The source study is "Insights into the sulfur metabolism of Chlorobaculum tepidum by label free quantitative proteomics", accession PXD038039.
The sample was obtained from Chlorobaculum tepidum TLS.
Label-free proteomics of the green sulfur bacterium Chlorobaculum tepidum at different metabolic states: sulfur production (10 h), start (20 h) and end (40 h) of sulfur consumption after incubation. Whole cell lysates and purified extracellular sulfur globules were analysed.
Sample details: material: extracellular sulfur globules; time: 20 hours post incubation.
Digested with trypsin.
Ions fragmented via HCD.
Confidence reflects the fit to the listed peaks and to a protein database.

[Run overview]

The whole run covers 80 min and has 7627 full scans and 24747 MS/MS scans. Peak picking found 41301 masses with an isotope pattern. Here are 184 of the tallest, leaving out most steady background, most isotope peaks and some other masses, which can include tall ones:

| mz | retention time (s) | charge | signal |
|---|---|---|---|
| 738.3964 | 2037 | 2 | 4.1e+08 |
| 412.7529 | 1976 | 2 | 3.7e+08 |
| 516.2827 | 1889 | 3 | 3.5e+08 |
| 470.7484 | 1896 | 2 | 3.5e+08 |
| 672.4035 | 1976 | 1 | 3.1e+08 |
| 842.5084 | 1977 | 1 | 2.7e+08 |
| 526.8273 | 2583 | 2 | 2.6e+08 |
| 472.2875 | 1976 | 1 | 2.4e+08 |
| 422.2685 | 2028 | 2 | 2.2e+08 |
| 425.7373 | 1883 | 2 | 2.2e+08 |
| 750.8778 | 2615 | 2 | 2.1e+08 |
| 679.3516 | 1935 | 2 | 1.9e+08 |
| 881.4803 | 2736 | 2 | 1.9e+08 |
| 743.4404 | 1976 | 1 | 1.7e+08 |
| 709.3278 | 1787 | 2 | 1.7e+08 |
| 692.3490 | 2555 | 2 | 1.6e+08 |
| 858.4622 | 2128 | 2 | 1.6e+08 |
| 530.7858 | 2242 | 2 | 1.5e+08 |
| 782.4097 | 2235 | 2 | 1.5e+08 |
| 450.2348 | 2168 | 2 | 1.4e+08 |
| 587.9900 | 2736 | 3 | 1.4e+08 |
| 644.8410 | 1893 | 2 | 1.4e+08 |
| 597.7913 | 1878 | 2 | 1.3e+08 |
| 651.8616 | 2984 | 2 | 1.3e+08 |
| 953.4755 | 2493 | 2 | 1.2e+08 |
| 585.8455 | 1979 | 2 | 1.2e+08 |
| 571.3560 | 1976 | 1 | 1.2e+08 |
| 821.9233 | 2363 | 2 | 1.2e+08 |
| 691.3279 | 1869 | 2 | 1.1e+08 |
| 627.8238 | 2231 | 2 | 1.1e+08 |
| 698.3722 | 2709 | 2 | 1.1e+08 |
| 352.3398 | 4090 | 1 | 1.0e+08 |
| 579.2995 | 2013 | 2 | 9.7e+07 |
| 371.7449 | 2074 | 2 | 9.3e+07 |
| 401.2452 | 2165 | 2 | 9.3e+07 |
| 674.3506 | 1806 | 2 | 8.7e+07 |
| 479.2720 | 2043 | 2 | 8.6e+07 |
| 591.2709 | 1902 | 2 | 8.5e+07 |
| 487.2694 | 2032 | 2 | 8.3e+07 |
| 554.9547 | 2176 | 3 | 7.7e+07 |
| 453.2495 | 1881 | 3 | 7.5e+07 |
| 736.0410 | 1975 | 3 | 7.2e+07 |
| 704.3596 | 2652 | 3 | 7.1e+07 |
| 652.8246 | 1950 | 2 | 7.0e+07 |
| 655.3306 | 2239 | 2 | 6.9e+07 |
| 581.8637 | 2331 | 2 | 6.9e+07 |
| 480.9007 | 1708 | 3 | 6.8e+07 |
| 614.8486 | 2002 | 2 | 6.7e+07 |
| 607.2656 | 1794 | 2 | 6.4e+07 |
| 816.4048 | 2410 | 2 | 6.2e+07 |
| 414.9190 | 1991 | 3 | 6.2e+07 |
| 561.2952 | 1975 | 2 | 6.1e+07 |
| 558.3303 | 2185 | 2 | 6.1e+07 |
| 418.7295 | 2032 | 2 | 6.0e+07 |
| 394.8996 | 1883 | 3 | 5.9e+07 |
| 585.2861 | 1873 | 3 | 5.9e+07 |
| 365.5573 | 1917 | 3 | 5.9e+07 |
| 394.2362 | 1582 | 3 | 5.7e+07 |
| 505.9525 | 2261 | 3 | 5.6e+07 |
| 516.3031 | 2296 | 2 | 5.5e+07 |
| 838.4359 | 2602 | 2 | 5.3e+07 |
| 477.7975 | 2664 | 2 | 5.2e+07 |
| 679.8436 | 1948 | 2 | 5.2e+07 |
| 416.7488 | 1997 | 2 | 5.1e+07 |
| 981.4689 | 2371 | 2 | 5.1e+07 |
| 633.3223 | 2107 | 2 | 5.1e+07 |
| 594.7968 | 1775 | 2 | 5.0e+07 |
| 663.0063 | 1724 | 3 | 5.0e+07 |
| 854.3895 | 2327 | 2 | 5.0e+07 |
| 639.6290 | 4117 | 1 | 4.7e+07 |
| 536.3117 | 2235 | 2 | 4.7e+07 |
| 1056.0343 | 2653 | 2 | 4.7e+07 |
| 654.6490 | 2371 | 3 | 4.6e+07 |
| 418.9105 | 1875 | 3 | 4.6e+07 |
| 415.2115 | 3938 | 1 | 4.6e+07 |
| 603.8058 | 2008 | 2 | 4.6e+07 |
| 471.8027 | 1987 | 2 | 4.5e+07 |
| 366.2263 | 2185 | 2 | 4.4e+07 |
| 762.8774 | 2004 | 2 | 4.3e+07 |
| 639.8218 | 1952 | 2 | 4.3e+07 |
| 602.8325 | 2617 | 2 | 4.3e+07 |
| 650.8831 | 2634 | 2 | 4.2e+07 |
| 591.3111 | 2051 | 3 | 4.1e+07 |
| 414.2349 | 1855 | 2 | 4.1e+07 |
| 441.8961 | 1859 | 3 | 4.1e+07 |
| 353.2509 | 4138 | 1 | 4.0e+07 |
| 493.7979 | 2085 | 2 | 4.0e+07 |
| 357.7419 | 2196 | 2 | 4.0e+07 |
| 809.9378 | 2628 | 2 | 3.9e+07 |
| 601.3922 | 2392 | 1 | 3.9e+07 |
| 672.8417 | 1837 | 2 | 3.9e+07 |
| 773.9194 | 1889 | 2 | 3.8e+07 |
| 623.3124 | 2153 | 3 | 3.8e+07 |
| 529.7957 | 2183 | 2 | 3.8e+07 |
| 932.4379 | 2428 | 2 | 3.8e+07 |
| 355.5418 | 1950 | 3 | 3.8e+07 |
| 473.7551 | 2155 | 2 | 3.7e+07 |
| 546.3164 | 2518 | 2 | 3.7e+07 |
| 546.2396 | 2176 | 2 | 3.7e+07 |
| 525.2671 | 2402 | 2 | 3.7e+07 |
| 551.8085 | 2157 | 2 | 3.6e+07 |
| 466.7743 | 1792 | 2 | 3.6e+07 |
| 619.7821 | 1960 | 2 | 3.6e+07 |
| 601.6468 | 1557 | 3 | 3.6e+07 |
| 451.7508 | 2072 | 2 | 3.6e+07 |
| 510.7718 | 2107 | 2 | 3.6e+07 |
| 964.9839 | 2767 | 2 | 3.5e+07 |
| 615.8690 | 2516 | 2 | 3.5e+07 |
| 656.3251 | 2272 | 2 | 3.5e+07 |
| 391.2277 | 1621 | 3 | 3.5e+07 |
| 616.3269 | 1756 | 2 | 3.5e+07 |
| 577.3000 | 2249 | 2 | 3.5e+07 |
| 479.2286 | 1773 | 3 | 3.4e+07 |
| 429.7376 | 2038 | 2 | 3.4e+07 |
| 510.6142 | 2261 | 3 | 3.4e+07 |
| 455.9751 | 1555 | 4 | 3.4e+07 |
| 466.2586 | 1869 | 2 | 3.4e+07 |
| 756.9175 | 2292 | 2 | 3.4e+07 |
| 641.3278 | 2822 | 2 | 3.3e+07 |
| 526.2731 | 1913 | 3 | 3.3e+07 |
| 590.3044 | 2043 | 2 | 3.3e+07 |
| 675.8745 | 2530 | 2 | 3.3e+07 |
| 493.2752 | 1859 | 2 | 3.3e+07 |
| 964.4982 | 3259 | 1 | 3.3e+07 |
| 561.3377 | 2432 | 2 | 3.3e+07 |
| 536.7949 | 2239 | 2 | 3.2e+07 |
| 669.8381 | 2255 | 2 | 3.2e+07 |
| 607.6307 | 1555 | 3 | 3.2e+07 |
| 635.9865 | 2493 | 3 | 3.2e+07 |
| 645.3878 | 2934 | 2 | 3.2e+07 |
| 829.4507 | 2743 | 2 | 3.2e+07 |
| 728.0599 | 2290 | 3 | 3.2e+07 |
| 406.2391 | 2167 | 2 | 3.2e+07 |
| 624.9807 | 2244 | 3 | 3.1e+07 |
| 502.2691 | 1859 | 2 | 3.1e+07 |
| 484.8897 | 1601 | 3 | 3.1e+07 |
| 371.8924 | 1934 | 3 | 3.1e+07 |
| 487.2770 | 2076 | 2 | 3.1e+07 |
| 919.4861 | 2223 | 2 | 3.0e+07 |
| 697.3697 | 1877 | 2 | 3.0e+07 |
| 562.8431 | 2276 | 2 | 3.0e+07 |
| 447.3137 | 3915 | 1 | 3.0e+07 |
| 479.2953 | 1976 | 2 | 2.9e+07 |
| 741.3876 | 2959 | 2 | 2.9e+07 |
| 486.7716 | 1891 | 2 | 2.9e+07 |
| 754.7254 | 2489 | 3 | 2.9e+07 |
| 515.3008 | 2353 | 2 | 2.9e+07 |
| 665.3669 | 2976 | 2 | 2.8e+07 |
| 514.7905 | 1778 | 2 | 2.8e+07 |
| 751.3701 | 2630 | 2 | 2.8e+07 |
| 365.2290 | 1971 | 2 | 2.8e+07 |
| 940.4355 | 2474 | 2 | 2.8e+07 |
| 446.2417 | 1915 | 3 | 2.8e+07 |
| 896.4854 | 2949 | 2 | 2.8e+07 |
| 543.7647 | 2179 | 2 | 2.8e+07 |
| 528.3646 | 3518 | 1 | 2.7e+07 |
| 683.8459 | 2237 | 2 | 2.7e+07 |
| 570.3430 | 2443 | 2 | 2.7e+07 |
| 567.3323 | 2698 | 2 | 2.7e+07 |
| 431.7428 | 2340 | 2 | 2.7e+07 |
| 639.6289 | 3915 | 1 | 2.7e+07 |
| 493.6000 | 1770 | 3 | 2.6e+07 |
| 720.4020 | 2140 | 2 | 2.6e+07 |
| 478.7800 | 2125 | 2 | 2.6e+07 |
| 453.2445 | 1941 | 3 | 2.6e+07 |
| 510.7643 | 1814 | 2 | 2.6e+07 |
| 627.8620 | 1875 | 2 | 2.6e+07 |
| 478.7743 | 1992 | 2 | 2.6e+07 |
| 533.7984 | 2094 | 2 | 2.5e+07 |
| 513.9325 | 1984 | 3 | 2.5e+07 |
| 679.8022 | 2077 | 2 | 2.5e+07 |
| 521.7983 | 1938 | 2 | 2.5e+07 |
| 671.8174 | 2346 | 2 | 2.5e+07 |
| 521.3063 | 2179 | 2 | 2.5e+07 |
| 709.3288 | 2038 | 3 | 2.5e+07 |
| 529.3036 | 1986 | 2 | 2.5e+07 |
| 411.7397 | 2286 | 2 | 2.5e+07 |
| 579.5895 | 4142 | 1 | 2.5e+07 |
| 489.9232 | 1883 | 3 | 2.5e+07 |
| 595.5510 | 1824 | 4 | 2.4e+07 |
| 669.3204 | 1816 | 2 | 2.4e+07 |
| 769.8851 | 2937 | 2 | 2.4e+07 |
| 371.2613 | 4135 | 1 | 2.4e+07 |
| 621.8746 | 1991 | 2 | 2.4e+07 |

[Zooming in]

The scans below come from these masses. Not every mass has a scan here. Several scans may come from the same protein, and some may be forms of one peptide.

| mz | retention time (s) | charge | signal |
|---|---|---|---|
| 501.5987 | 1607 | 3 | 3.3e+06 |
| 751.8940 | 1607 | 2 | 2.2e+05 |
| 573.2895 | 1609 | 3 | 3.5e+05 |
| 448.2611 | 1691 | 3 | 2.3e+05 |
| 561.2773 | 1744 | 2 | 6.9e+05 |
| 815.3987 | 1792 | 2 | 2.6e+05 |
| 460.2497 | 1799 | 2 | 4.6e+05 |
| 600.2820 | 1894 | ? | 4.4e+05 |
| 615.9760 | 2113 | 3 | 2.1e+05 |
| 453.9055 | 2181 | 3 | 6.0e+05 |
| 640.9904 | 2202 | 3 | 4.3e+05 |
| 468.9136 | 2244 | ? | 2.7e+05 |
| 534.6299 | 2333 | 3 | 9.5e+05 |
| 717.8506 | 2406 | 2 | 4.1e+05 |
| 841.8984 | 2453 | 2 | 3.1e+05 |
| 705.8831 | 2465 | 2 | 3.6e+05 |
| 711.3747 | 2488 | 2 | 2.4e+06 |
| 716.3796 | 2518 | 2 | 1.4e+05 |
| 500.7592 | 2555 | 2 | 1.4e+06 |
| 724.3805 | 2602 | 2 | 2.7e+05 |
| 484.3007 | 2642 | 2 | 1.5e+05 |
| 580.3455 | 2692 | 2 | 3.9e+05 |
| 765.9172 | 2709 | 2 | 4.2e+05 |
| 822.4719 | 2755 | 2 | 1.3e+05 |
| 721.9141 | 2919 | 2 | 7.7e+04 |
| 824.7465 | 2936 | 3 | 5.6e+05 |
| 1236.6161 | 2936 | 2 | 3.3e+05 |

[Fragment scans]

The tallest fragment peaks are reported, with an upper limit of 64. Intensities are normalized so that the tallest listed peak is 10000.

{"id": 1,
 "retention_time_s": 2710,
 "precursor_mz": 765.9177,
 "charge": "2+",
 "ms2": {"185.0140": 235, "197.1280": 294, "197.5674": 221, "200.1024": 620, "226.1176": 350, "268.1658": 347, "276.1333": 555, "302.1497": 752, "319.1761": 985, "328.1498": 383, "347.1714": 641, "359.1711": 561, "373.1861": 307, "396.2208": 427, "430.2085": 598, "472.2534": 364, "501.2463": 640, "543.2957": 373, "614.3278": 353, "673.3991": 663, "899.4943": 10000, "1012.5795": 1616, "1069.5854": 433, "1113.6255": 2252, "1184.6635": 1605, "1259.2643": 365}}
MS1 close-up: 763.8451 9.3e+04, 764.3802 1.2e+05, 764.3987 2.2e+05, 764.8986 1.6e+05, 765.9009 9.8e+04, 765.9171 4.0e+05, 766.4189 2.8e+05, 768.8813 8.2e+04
Peak labels: 673.3991 y(6); 899.4943 y(8) +PE; 1012.5795 y(9) +L; 1113.6255 y(10) +T; 1184.6635 y(11) +A; 200.1024 b(3) +AAG; 347.1714 b(4) +F; 501.2463 b(6)-18; 614.3278 b(7)-18; 319.1761 a(4); 276.1333 AGF internal; 328.1498 PET internal
Possible identities:
1. AAGFATLPETLVNAR - very likely
Protein: Helicase HerA central domain-containing protein (CT1094, Q8KDF6)

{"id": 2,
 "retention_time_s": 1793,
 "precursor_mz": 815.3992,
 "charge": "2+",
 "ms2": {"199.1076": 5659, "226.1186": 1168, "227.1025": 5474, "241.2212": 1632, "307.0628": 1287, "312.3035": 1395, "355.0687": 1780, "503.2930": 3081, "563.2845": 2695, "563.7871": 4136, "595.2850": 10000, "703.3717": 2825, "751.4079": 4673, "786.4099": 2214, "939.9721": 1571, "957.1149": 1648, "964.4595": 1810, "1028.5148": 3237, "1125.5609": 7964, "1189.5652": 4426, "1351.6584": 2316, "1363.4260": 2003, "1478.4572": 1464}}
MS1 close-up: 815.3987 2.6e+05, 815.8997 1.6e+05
Peak labels: 503.2930 y(4); 703.3717 y(6) +AE; 964.4595 y(8) +NM(ox); 1189.5652 y(11) +PGA; 595.2850 y(11)(2+); 786.4099 y(7)-64; 1028.5148 y(10)-64; 1125.5609 y(11)-64; 563.2845 y(11)-64(2+); 1351.6584 y(13)-64; 226.1186 PGA internal
Possible identities:
1. ITPEPGANM(ox)AELQSR - very likely
Protein: S-adenosylmethionine synthase, archaeal-type (CT0540, Q8KEZ2)

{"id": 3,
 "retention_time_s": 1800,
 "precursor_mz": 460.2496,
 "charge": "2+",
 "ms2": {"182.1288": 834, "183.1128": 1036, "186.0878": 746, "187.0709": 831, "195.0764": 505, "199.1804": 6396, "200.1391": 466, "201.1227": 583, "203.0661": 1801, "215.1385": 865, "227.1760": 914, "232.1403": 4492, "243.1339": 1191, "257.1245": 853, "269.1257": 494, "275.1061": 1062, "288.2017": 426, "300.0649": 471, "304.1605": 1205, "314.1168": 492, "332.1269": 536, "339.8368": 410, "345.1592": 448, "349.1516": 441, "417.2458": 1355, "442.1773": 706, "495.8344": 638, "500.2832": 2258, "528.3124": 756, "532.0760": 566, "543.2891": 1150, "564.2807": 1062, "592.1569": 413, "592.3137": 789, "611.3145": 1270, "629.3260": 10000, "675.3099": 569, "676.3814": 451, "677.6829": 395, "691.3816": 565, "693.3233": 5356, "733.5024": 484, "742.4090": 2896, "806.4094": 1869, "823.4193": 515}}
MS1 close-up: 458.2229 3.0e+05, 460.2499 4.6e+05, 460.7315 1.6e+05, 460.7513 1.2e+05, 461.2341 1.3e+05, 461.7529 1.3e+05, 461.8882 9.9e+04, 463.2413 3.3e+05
Peak labels: 304.1605 y(2) +ER; 417.2458 y(3) +I; 564.2807 y(4) +M(ox); 693.3233 y(5) +E; 806.4094 y(6) +I; 227.1760 b(2) +II; 500.2832 y(4)-64; 629.3260 y(5)-64; 675.3099 y(5)-18; 742.4090 y(6)-64; 199.1804 a(2)
Possible identities:
1. IIEM(ox)IER - near certain
Protein: Polyphosphate kinase 1 (ppk1, P58991)

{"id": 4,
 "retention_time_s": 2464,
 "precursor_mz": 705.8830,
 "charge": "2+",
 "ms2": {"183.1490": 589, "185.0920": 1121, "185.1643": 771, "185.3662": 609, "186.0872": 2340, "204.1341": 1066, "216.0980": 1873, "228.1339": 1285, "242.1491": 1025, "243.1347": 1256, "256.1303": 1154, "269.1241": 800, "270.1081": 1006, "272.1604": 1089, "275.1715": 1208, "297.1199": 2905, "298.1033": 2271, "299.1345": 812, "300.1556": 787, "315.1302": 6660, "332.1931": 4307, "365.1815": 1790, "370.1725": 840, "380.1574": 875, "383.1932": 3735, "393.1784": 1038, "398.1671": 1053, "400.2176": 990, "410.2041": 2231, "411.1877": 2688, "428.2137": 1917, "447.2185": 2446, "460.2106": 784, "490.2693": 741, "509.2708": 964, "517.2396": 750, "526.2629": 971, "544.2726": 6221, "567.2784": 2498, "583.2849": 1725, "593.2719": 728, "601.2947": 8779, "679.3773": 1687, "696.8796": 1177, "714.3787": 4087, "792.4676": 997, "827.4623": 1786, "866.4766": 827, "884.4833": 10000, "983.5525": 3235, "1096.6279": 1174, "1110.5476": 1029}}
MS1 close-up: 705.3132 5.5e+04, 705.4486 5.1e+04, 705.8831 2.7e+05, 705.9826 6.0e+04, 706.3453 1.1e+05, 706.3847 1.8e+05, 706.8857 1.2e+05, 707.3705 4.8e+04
Peak labels: no ion series assigned
Possible identities: unassigned

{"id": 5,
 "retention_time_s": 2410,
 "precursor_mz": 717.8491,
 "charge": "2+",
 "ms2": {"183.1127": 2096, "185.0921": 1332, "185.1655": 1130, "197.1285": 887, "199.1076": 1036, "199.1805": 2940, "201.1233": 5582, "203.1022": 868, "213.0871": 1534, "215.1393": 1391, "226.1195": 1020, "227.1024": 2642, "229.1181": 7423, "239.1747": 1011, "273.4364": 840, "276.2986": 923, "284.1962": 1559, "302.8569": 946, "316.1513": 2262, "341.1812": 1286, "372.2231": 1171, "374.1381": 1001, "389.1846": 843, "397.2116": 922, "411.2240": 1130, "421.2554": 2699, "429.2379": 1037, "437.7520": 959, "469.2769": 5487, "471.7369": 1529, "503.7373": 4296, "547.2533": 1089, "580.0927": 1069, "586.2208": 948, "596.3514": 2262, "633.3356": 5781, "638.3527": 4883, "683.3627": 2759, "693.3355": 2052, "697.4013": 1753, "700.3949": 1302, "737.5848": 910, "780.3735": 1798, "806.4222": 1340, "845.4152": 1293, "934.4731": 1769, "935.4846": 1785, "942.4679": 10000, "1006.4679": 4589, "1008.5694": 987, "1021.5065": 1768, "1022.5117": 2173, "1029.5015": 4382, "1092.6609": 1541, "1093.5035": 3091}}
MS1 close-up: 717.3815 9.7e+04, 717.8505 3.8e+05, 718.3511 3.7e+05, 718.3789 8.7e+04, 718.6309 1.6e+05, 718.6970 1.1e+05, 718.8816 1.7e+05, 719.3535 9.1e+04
Peak labels: 421.2554 y(3) +FVR; 633.3356 y(5) +PD; 780.3735 y(6) +M(ox); 1006.4679 y(8) +PE; 503.7373 y(8)(2+); 1093.5035 y(9) +S; 547.2533 y(9)(2+); 229.1181 b(2) +LD; 429.2379 b(4) +IS; 845.4152 y(7)-64; 942.4679 y(8)-64; 471.7369 y(8)-64(2+); 1029.5015 y(9)-64; 411.2240 b(4)-18; 201.1233 a(2); 316.1513 DIS internal; 374.1381 PEM(ox) internal; 586.2208 PEM(ox)PD internal
Possible identities:
1. LDISPEM(ox)PDFVR - near certain
Protein: Polyphosphate kinase 1 (ppk1, P58991)

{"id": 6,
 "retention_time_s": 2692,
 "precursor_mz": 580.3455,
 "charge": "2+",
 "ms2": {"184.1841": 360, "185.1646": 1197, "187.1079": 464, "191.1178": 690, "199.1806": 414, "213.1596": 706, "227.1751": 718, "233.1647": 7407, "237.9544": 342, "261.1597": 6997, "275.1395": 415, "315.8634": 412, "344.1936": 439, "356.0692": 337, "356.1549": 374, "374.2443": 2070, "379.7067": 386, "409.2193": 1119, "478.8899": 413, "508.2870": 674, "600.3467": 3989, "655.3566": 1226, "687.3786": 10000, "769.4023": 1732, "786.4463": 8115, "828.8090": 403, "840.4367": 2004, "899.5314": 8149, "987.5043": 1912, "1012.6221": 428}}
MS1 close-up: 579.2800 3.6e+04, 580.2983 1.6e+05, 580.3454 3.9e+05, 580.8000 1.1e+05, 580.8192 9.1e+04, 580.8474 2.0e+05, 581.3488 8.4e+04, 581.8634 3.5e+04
Peak labels: 600.3467 y(5); 687.3786 y(6) +S; 344.1936 y(6)(2+); 786.4463 y(7) +V; 899.5314 y(8) +L; 1012.6221 y(9) +L; 261.1597 b(2) +FL; 374.2443 b(3) +L; 233.1647 a(2); 185.1646 LV-28 internal; 187.1079 VS internal; 199.1806 LL-28 internal; 213.1596 LV internal; 227.1751 LL internal
Possible identities:
1. FLLVSPINTR - near certain
Protein: Polyphosphate kinase 1 (ppk1, P58991)
Another precursor seems to contribute: TAFANFVSFR/2 at m/z 580.30, with 409.2193 y(3); 508.2870 y(4); 655.3566 y(5); 769.4023 y(6); 840.4367 y(7); 987.5043 y(8)

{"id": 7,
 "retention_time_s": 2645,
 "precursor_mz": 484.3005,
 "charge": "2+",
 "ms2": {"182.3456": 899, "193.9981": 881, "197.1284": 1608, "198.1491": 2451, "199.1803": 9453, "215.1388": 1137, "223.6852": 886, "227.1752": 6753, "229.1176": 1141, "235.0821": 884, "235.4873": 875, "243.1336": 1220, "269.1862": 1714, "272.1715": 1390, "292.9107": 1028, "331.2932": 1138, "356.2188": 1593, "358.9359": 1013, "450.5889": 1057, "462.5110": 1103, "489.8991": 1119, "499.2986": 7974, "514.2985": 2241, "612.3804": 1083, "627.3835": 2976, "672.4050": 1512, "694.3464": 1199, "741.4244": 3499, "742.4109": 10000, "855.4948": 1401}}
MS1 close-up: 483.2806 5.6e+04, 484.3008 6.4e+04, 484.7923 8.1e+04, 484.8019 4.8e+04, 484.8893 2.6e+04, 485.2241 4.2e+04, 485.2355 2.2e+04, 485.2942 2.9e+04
Peak labels: 499.2986 y(5); 612.3804 y(6) +I; 741.4244 y(7) +E; 227.1752 b(2) +LL; 356.2188 b(3) +E; 199.1803 a(2); 215.1388 LE-28 internal; 243.1336 LE internal
Possible identities:
1. LLEIPGIGR - very likely
Protein: ATP-dependent RecD2 DNA helicase (recD2, Q8KCL3)

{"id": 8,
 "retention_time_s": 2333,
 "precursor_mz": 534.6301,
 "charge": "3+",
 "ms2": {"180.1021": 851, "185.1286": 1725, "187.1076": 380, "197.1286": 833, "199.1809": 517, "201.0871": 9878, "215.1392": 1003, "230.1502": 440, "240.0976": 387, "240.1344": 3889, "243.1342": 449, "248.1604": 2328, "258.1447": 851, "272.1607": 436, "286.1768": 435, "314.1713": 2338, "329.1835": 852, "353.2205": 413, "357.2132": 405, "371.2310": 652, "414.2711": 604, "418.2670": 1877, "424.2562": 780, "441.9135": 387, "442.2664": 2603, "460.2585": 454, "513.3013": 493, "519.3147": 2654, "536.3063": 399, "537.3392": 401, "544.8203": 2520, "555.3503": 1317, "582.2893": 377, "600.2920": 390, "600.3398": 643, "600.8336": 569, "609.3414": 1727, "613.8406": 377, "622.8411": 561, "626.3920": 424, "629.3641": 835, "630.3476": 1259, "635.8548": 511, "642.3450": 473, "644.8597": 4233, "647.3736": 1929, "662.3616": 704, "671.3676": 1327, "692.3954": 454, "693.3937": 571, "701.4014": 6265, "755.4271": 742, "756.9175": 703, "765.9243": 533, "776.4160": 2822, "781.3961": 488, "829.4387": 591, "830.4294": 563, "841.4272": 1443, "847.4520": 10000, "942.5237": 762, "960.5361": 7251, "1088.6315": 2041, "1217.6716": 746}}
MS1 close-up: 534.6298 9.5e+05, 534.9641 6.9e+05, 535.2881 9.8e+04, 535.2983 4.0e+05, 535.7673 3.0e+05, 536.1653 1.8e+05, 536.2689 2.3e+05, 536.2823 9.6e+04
Peak labels: 248.1604 y(2) +TK; 418.2670 y(4) +GL; 519.3147 y(5) +T; 647.3736 y(6) +Q; 776.4160 y(7) +E; 847.4520 y(8) +A; 960.5361 y(9) +I; 1088.6315 y(10) +K; 544.8203 y(10)(2+); 1217.6716 y(11) +E; 609.3414 y(11)(2+); 644.8597 y(12)(2+) +A; 701.4014 y(13)(2+) +L; 765.9243 y(14)(2+) +E; 201.0871 b(2) +AE; 314.1713 b(3) +L; 642.3450 b(6) +AEK; 755.4271 b(7) +I; 230.1502 y(2)-18; 629.3641 y(6)-18; 630.3476 y(6)-17; 829.4387 y(8)-18; 830.4294 y(8)-17; 942.5237 y(9)-18; 536.3063 y(10)-17(2+); 600.3398 y(11)-18(2+); 600.8336 y(11)-17(2+); 635.8548 y(12)-18(2+); 692.3954 y(13)-18(2+); 756.9175 y(14)-18(2+); 286.1768 a(3); 185.1286 LA internal; 197.1286 LT-18 internal; 215.1392 LT internal; 240.1344 EK-18 internal; 243.1342 EL internal; 258.1447 EK internal; 272.1607 TGL internal; 329.1835 AEK internal; 353.2205 EKI-18 internal; 371.2310 EKI internal; 442.2664 LAEK internal
Possible identities:
1. AELAEKIAEQTGLTK - near certain
Protein: DNA-binding protein HU-beta (hupB, Q8KG10)

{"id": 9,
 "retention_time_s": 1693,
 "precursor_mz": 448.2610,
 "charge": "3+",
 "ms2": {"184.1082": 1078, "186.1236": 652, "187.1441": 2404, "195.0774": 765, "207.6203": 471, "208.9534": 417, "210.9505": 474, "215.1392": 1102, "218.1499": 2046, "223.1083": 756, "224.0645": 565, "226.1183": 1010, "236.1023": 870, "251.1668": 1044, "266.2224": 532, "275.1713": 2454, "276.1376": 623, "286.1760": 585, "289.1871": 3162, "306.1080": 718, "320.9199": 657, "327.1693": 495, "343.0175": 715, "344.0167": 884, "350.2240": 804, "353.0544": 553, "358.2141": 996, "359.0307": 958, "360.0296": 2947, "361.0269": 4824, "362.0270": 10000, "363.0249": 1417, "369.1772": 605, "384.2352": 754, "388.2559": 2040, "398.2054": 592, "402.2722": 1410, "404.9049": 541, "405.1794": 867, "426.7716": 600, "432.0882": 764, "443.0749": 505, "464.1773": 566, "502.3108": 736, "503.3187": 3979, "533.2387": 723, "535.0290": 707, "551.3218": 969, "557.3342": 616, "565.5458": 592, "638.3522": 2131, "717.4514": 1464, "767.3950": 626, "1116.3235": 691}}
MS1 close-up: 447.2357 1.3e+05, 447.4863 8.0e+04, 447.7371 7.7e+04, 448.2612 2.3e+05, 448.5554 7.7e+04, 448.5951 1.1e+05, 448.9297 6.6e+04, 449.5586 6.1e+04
Peak labels: 218.1499 y(2) +AK; 289.1871 y(3) +A; 402.2722 y(4) +I; 503.3187 y(5) +T; 717.4514 y(7) +TI; 502.3108 y(10)(2+) +TGK; 350.2240 y(7)-18(2+); 557.3342 y(11)-18(2+); 195.0774 b(2)-17; 184.1082 a(2); 286.1760 TIA internal; 327.1693 PQT internal
Possible identities:
1. NPQTGKTITIAAK - near certain
Protein: DNA-binding protein HU-beta (hupB, Q8KG10)

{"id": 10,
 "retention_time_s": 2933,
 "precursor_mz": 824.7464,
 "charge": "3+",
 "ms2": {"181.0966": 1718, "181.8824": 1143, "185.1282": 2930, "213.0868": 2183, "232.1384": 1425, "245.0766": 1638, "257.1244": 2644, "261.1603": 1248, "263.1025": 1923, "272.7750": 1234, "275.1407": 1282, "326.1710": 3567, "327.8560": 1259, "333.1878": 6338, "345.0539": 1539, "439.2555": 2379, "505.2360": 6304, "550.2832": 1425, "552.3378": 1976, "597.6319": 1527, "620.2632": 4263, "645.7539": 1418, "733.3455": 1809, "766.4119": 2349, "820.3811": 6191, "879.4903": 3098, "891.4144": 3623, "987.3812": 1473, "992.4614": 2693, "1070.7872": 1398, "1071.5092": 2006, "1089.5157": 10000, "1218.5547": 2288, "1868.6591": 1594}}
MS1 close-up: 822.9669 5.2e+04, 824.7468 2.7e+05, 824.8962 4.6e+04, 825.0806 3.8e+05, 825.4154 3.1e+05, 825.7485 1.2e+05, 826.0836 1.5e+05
Peak labels: 232.1384 y(2) +GR; 333.1878 y(3) +T; 505.2360 y(5) +GD; 620.2632 y(6) +D; 733.3455 y(7) +L; 820.3811 y(8) +S; 891.4144 y(9) +A; 992.4614 y(10) +T; 1089.5157 y(11) +P; 1218.5547 y(12) +E; 185.1282 b(2) +AI; 766.4119 b(8); 879.4903 b(9) +L; 1071.5092 y(11)-18; 213.0868 PD internal; 245.0766 DE internal; 257.1244 AGQ internal; 261.1603 IF internal; 263.1025 FD internal; 326.1710 PDI internal; 439.2555 PDIL internal; 552.3378 PDILI internal
Possible identities:
1. AIAGQPDILIFDEPTASLDGDTGR - near certain
Protein: ABC-type export system, ATP-binding subunit (CT0552, Q8KEY0)

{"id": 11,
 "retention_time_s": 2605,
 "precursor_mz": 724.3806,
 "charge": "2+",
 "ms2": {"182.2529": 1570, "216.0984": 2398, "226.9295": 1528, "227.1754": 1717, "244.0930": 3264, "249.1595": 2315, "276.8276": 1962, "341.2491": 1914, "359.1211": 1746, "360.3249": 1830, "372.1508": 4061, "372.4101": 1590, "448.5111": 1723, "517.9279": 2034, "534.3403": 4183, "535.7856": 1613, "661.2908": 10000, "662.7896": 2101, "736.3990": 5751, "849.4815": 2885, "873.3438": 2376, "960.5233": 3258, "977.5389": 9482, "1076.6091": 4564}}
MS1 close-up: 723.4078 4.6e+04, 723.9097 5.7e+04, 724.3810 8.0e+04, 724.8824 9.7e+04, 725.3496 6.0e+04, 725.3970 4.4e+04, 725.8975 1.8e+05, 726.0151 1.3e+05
Peak labels: 534.3403 y(4); 736.3990 y(6) +SD; 849.4815 y(7) +I; 977.5389 y(8) +Q; 1076.6091 y(9) +V; 244.0930 b(2) +NE; 372.1508 b(3) +Q; 960.5233 y(8)-17; 216.0984 a(2)
Possible identities:
1. NEQVQISDIVFR - near certain
Protein: Chlorophyllide reductase, BchX subunit (bchX, Q8KCJ6)

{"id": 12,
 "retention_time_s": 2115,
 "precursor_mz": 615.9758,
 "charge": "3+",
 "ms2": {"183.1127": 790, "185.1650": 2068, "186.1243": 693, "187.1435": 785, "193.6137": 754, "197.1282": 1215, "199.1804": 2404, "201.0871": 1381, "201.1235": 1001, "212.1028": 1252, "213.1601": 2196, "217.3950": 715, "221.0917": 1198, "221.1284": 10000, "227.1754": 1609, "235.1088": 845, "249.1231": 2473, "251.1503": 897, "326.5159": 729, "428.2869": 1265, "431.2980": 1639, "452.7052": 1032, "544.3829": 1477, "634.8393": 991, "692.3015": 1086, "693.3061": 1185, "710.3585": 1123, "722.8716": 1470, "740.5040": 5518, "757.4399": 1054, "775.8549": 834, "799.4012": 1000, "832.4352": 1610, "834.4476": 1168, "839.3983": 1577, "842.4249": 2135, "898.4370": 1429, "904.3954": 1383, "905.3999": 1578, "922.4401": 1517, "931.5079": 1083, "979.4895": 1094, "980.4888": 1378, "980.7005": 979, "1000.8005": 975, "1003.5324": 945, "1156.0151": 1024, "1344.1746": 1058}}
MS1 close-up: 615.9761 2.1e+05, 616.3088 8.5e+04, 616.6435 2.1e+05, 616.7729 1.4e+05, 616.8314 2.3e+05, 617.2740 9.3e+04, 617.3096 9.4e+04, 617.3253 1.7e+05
Peak labels: 431.2980 y(4); 544.3829 y(5) +I; 740.5040 y(7) +PV; 634.8393 y(11)(2+); 799.4012 y(14)(2+) +AEE; 249.1231 b(2) +TF; 221.1284 a(2)
Possible identities:
1. TFAEEYM(ox)AM(ox)PVIVGKK - very likely
Protein: Proline--tRNA ligase (proS, Q8KCD1)

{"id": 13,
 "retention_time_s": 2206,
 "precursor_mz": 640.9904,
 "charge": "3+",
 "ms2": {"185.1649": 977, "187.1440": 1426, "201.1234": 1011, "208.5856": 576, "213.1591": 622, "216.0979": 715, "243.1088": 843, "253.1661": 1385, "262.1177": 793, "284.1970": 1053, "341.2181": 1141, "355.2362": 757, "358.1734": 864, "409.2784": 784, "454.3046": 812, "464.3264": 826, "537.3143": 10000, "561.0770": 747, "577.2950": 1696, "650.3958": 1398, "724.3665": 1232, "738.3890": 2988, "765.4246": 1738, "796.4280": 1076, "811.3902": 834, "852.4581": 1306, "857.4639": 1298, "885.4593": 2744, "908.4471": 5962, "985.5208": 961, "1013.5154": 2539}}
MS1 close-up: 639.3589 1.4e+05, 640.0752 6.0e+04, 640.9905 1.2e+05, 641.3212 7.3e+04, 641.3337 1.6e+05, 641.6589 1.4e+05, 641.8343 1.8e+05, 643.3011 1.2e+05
Peak labels: 577.2950 y(5); 724.3665 y(6) +F; 811.3902 y(7) +S; 908.4471 y(8) +P; 738.3890 b(7); 885.4593 b(8) +F; 1013.5154 b(9) +Q; 253.1661 b(2)-17; 857.4639 a(8); 985.5208 a(9); 262.1177 GGF internal
Possible identities:
1. IRPQEGGFQPSFTVSDR - very likely
Protein: ThiH protein (thiH, Q8KEJ2)

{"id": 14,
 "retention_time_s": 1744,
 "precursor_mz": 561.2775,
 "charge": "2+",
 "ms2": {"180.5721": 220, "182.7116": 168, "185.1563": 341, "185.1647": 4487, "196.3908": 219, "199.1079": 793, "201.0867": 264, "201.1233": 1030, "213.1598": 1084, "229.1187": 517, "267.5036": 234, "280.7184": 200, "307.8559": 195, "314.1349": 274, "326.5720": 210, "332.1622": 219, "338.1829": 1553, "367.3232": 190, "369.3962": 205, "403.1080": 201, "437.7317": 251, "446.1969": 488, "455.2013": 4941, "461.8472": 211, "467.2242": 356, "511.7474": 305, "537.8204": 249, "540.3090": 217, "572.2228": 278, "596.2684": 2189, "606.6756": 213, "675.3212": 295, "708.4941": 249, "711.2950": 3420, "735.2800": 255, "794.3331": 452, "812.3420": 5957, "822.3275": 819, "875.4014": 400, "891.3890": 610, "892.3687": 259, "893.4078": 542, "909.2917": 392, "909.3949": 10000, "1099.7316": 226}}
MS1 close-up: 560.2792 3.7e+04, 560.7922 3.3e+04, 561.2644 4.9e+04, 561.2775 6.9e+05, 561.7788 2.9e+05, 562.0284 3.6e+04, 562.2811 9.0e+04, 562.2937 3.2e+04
Peak labels: 338.1829 y(2) +YR; 467.2242 y(3) +E; 596.2684 y(4) +E; 711.2950 y(5) +D; 812.3420 y(6) +T; 909.3949 y(7) +P; 455.2013 y(7)(2+); 511.7474 y(8)(2+) +I; 213.1598 b(2) +VI; 794.3331 y(6)-18; 891.3890 y(7)-18; 892.3687 y(7)-17; 446.1969 y(7)-18(2+); 185.1647 a(2); 199.1079 PT internal; 314.1349 PTD internal; 572.2228 PTDEE internal; 735.2800 PTDEEY internal
Possible identities:
1. VIPTDEEYR - near certain
Protein: Proline--tRNA ligase (proS, Q8KCD1)

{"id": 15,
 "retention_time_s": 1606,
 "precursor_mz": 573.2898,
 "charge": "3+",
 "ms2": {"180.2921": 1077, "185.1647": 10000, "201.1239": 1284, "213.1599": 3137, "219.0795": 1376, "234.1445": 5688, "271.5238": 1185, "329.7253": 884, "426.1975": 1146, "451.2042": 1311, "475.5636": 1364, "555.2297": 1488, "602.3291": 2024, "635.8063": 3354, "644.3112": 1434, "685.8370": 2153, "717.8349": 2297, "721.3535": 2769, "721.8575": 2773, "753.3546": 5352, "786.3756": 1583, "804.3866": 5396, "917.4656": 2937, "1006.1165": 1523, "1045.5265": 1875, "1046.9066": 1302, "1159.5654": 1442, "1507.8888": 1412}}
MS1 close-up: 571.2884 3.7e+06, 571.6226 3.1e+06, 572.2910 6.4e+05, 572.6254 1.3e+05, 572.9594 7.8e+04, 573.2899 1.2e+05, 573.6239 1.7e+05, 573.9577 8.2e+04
Peak labels: 234.1445 y(2) +SK; 602.3291 y(5) +RPD; 804.3866 y(7) +SD; 917.4656 y(8) +L; 1045.5265 y(9) +Q; 1159.5654 y(10) +N; 644.3112 y(11)(2+) +Q; 717.8349 y(12)(2+) +M(ox); 753.3546 y(13)(2+) +A; 213.1599 b(2) +LV; 786.3756 b(14)(2+); 635.8063 y(11)-17(2+); 685.8370 y(12)-64(2+); 721.3535 y(13)-64(2+); 185.1647 a(2); 201.1239 LS internal; 219.0795 AM(ox) internal; 721.8575 y(13)-64(2+)+i
Possible identities:
1. LVAM(ox)QNQLSDRPDSK - near certain
Protein: Helicase HerA central domain-containing protein (CT1094, Q8KDF6)

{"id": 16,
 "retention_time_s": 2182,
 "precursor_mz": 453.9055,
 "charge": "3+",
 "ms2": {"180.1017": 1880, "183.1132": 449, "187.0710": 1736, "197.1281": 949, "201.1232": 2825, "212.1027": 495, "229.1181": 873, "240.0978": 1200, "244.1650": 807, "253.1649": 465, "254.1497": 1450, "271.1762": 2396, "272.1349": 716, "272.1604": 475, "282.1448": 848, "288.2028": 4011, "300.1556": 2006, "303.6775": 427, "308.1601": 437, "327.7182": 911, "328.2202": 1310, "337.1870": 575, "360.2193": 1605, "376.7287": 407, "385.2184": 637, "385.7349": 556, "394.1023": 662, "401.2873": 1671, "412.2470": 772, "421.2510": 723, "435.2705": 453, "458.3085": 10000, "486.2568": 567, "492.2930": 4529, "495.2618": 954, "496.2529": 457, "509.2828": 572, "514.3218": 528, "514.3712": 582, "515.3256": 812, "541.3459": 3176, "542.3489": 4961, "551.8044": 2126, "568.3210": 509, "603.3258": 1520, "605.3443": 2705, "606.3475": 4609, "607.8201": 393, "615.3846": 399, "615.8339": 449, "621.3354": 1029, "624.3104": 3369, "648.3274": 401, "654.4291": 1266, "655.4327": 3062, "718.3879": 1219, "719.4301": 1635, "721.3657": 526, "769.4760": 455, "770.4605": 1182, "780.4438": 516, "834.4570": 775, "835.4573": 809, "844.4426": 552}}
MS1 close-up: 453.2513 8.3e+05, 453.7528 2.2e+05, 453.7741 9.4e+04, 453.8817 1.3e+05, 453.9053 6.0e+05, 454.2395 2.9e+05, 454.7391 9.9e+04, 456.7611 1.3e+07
Peak labels: 288.2028 y(2) +LR; 435.2705 y(3) +F; 492.2930 y(4) +G; 621.3354 y(5) +E; 718.3879 y(6) +P; 495.2618 y(8)(2+) +RD; 551.8044 y(9)(2+) +L; 615.8339 y(10)(2+) +Q; 271.1762 y(2)-17; 603.3258 y(5)-18; 486.2568 y(8)-18(2+); 240.0978 b(2)-18; 509.2828 b(4)-18; 624.3104 b(5)-18; 721.3657 b(6)-18; 385.2184 LRD internal
Possible identities:
1. EQLRDPEGFLR - near certain
Protein: Membrane protein, putative (CT2004, Q8KAZ4)
Another precursor seems to contribute: ADLM(ox)GIIR/2 at m/z 452.75, with 187.0710 b(2); 300.1556 b(3); 401.2873 y(3); 458.3085 y(4); 605.3443 y(5)

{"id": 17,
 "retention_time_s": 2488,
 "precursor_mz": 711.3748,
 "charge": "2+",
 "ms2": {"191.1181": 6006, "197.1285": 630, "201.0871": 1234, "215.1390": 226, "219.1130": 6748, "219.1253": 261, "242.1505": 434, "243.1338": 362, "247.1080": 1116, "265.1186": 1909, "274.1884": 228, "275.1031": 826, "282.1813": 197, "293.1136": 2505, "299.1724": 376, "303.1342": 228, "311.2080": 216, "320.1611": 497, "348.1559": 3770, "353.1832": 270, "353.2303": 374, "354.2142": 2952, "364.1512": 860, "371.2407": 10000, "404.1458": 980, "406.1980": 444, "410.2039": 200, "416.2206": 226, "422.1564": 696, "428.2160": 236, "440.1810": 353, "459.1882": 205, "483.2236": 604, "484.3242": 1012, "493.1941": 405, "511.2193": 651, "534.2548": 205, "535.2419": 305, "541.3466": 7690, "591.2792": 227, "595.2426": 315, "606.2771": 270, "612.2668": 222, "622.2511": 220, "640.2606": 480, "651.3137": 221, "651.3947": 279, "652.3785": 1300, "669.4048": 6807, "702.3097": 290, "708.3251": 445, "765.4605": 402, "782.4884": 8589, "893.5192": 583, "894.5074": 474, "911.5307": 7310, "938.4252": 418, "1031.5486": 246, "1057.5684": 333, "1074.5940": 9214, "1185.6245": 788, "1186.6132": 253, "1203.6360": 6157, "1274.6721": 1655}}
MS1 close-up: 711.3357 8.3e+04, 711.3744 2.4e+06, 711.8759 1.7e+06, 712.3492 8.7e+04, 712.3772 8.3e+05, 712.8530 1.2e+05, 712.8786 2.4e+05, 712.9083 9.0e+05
Peak labels: 274.1884 y(2) +VR; 371.2407 y(3) +P; 484.3242 y(4) +I; 541.3466 y(5) +G; 669.4048 y(6) +Q; 782.4884 y(7) +L; 911.5307 y(8) +E; 1074.5940 y(9) +Y; 1203.6360 y(10) +E; 1274.6721 y(11) +A; 219.1130 b(2) +FA; 348.1559 b(3) +E; 511.2193 b(4) +Y; 640.2606 b(5) +E; 938.4252 b(8) +LQG; 353.2303 y(3)-18; 354.2142 y(3)-17; 652.3785 y(6)-17; 765.4605 y(7)-17; 893.5192 y(8)-18; 894.5074 y(8)-17; 1057.5684 y(9)-17; 1185.6245 y(10)-18; 1186.6132 y(10)-17; 622.2511 b(5)-18; 191.1181 a(2); 320.1611 a(3); 483.2236 a(4); 612.2668 a(5); 197.1285 PV internal; 201.0871 AE internal; 215.1390 EL-28 internal; 242.1505 LQ internal; 243.1338 EL internal; 265.1186 EY-28 internal; 275.1031 EY-18 internal; 293.1136 EY internal; 299.1724 LQG internal; 364.1512 AEY internal; 404.1458 EYE-18 internal; 406.1980 YEL internal; 422.1564 EYE internal; 428.2160 ELQG internal; 493.1941 AEYE internal; 534.2548 YELQ internal; 535.2419 EYEL internal
Possible identities:
1. FAEYELQGIPVR - near certain
Protein: Proline--tRNA ligase (proS, Q8KCD1)

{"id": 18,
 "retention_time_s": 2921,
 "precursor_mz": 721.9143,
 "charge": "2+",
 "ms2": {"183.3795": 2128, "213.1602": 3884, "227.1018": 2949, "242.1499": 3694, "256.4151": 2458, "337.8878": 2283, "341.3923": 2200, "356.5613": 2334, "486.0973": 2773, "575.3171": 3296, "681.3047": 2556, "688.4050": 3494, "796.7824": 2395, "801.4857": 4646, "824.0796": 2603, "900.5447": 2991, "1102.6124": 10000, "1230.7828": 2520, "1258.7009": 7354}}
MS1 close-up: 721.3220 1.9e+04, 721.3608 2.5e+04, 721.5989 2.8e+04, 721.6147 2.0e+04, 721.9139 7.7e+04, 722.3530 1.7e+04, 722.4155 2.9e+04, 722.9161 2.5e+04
Peak labels: 575.3171 y(5); 688.4050 y(6) +L; 801.4857 y(7) +L; 900.5447 y(8) +V; 1102.6124 y(10) +SD; 1258.7009 y(12) +GV; 242.1499 b(3) +ALG; 213.1602 VL internal
Possible identities:
1. ALGVSDVLLLTGER - near certain
Protein: ThiH protein (thiH, Q8KEJ2)

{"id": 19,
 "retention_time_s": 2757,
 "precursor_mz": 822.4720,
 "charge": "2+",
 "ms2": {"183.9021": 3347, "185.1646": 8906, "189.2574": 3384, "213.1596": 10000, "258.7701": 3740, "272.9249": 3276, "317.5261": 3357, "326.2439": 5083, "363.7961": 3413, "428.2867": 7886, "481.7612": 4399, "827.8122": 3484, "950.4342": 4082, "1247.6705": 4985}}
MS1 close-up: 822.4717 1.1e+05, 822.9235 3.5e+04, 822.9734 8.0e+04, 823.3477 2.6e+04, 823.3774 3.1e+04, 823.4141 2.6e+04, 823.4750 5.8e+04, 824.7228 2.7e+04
Peak labels: 428.2867 y(4); 1247.6705 y(11); 213.1596 b(2) +IV; 326.2439 b(3) +L; 185.1646 a(2)
Possible identities:
1. IVLATEQFLNSPALK - very likely
Protein: S-adenosylmethionine synthase, archaeal-type (CT0540, Q8KEZ2)

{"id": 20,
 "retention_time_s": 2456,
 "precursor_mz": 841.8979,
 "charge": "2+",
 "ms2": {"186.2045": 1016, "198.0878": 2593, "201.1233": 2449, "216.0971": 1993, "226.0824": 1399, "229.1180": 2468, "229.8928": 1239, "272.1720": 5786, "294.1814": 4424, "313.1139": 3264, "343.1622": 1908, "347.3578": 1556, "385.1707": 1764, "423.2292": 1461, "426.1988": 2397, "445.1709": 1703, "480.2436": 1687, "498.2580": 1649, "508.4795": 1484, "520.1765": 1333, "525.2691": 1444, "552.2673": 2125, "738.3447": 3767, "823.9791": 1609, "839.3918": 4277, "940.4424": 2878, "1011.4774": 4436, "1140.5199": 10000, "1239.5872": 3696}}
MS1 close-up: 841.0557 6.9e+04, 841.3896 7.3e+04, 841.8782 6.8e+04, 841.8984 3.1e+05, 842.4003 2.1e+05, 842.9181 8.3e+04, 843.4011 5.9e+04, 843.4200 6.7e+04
Peak labels: 294.1814 y(2) +FK; 552.2673 y(4) +EE; 738.3447 y(5) +W; 839.3918 y(6) +T; 940.4424 y(7) +T; 1011.4774 y(8) +A; 1140.5199 y(9) +E; 1239.5872 y(10) +V; 229.1180 b(2) +LD; 343.1622 b(3) +N; 426.1988 b(4)-18; 525.2691 b(5)-18; 201.1233 a(2); 198.0878 NT-18 internal; 216.0971 NT internal; 445.1709 WEE internal
Possible identities:
1. LDNTVEATTWEEFK - near certain
Protein: Proline--tRNA ligase (proS, Q8KCD1)

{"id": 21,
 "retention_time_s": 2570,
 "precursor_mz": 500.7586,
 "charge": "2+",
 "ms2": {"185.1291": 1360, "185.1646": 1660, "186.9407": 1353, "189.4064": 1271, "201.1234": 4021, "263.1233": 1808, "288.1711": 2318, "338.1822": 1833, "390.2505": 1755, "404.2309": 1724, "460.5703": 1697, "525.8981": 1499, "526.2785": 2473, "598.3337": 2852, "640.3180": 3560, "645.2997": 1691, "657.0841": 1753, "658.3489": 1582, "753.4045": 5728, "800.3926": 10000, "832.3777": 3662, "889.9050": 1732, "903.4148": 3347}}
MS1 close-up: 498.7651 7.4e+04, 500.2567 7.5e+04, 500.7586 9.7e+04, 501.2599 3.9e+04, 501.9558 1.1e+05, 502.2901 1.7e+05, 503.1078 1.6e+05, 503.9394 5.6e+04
Peak labels: 338.1822 y(2) +YR; 598.3337 y(4) +FL; 800.3926 y(6) +SD; 201.1234 b(2) +SL
Possible identities:
1. SLSDFLYR - very likely
Protein: Helicase HerA central domain-containing protein (CT1094, Q8KDF6)

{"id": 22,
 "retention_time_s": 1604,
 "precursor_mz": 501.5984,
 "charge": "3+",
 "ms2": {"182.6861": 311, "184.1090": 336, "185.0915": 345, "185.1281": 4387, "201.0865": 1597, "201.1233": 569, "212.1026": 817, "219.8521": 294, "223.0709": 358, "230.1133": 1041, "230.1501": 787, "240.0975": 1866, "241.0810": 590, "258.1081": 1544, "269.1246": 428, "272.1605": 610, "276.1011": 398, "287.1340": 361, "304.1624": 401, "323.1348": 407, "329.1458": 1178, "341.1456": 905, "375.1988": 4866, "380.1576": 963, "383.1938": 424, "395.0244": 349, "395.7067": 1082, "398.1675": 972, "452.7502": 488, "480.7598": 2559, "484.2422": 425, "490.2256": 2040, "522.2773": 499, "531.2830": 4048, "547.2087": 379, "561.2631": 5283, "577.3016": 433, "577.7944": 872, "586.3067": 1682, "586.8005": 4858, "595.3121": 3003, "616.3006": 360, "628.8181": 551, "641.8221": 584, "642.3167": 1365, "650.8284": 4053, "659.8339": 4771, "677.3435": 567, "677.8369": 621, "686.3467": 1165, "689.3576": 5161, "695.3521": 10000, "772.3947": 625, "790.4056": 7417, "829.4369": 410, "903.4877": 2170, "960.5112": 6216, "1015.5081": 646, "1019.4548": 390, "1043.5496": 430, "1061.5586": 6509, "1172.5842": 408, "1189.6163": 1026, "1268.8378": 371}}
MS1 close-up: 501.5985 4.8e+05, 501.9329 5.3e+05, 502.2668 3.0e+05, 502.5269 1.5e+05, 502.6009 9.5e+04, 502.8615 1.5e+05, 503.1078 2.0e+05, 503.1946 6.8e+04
Peak labels: 304.1624 y(2) +ER; 375.1988 y(3) +A; 490.2256 y(4) +D; 561.2631 y(5) +A; 689.3576 y(6) +K; 790.4056 y(7) +T; 395.7067 y(7)(2+); 903.4877 y(8) +L; 960.5112 y(9) +G; 480.7598 y(9)(2+); 1061.5586 y(10) +T; 531.2830 y(10)(2+); 1189.6163 y(11) +Q; 595.3121 y(11)(2+); 659.8339 y(12)(2+) +E; 695.3521 y(13)(2+) +A; 185.1281 b(2) +IA; 287.1340 y(2)-17; 772.3947 y(7)-18; 1043.5496 y(10)-18; 522.2773 y(10)-18(2+); 1172.5842 y(11)-17; 586.3067 y(11)-18(2+); 586.8005 y(11)-17(2+); 650.8284 y(12)-18(2+); 686.3467 y(13)-18(2+); 201.0865 AE internal; 212.1026 QT-18 internal; 230.1133 QT internal; 230.1501 TK internal; 240.0975 EQ-18 internal; 258.1081 EQ internal; 272.1605 TGL internal; 329.1458 AEQ internal
Possible identities:
1. IAEQTGLTKADAER - near certain
Protein: DNA-binding protein HU-beta (hupB, Q8KG10)

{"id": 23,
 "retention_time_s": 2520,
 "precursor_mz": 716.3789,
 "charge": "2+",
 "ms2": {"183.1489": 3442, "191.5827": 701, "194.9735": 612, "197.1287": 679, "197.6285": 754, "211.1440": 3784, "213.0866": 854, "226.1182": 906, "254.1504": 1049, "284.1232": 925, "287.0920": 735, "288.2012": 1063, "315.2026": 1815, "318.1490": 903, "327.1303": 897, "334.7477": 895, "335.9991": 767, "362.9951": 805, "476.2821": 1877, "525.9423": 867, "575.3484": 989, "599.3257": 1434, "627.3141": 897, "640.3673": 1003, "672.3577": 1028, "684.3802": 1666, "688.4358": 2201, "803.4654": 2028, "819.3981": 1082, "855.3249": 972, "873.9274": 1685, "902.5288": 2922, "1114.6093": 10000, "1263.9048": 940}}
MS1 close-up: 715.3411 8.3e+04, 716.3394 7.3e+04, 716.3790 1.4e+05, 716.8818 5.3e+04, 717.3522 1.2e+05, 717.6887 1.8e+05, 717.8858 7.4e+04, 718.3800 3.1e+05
Peak labels: 476.2821 y(4); 575.3484 y(5) +V; 688.4358 y(6) +L; 803.4654 y(7) +D; 902.5288 y(8) +V; 1114.6093 y(10) +PD; 318.1490 b(3) +IGM(ox); 254.1504 b(3)-64; 684.3802 prec-64(2+)
Possible identities:
1. IGM(ox)PDVDLVLSTR - near certain
Protein: ThiH protein (thiH, Q8KEJ2)

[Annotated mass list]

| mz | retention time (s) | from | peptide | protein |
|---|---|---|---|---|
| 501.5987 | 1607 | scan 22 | IAEQTGLTKADAER | hupB |
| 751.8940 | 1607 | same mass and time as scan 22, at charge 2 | IAEQTGLTKADAER | hupB |
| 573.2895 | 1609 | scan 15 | LVAM(ox)QNQLSDRPDSK | Helicase HerA central domain-containing protein (Q8KDF6) |
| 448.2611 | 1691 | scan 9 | NPQTGKTITIAAK | hupB |
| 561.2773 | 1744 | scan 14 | VIPTDEEYR | proS |
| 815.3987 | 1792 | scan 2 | ITPEPGANM(ox)AELQSR | S-adenosylmethionine synthase, archaeal-type (Q8KEZ2) |
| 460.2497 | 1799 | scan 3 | IIEM(ox)IER | ppk1 |
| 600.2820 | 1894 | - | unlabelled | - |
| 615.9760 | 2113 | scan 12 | TFAEEYM(ox)AM(ox)PVIVGKK | proS |
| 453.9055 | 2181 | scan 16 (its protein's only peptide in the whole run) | EQLRDPEGFLR | Membrane protein, putative (Q8KAZ4) (rests on one peptide) |
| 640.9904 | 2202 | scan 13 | IRPQEGGFQPSFTVSDR | thiH |
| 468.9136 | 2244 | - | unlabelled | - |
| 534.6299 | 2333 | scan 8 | AELAEKIAEQTGLTK | hupB |
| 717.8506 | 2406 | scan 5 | LDISPEM(ox)PDFVR | ppk1 |
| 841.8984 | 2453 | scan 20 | LDNTVEATTWEEFK | proS |
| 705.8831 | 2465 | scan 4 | unlabelled | - |
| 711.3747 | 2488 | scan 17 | FAEYELQGIPVR | proS |
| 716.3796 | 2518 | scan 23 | IGM(ox)PDVDLVLSTR | thiH |
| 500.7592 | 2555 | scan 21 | SLSDFLYR | Helicase HerA central domain-containing protein (Q8KDF6) |
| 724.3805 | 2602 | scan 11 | NEQVQISDIVFR | bchX |
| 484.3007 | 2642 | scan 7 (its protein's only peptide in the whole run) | LLEIPGIGR | recD2 (rests on one peptide) |
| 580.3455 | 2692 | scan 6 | FLLVSPINTR | ppk1 |
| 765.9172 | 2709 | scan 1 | AAGFATLPETLVNAR | Helicase HerA central domain-containing protein (Q8KDF6) |
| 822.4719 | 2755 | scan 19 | IVLATEQFLNSPALK | S-adenosylmethionine synthase, archaeal-type (Q8KEZ2) |
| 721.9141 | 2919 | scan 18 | ALGVSDVLLLTGER | thiH |
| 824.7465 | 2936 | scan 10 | AIAGQPDILIFDEPTASLDGDTGR | ABC-type export system, ATP-binding subunit (Q8KEY0) |
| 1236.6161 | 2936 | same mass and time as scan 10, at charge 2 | AIAGQPDILIFDEPTASLDGDTGR | ABC-type export system, ATP-binding subunit (Q8KEY0) |

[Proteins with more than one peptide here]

- Scans 1, 15 and 21: 3 peptides of Helicase HerA central domain-containing protein (CT1094, Q8KDF6). These scans cover residues 597-626 and 634-641 of its 847 residues.
- Scans 2 and 19: 2 peptides of S-adenosylmethionine synthase, archaeal-type (CT0540, Q8KEZ2). These scans cover residues 173-187 and 363-377 of its 404 residues.
- Scans 3, 5 and 6: 3 peptides of Polyphosphate kinase 1 (ppk1, P58991). These scans cover residues 267-278, 504-513 and 516-522 of its 698 residues.
- Scans 8, 9 and 22: 3 peptides of DNA-binding protein HU-beta (hupB, Q8KG10). These scans cover residues 4-23 and 62-74 of its 91 residues.
- Scans 12, 14, 17 and 20: 4 peptides of Proline--tRNA ligase (proS, Q8KCD1). These scans cover residues 182-197, 333-344, 400-413 and 445-453 of its 481 residues.
- Scans 13, 18 and 23: 3 peptides of ThiH protein (thiH, Q8KEJ2). These scans cover residues 94-107, 236-252 and 263-275 of its 355 residues.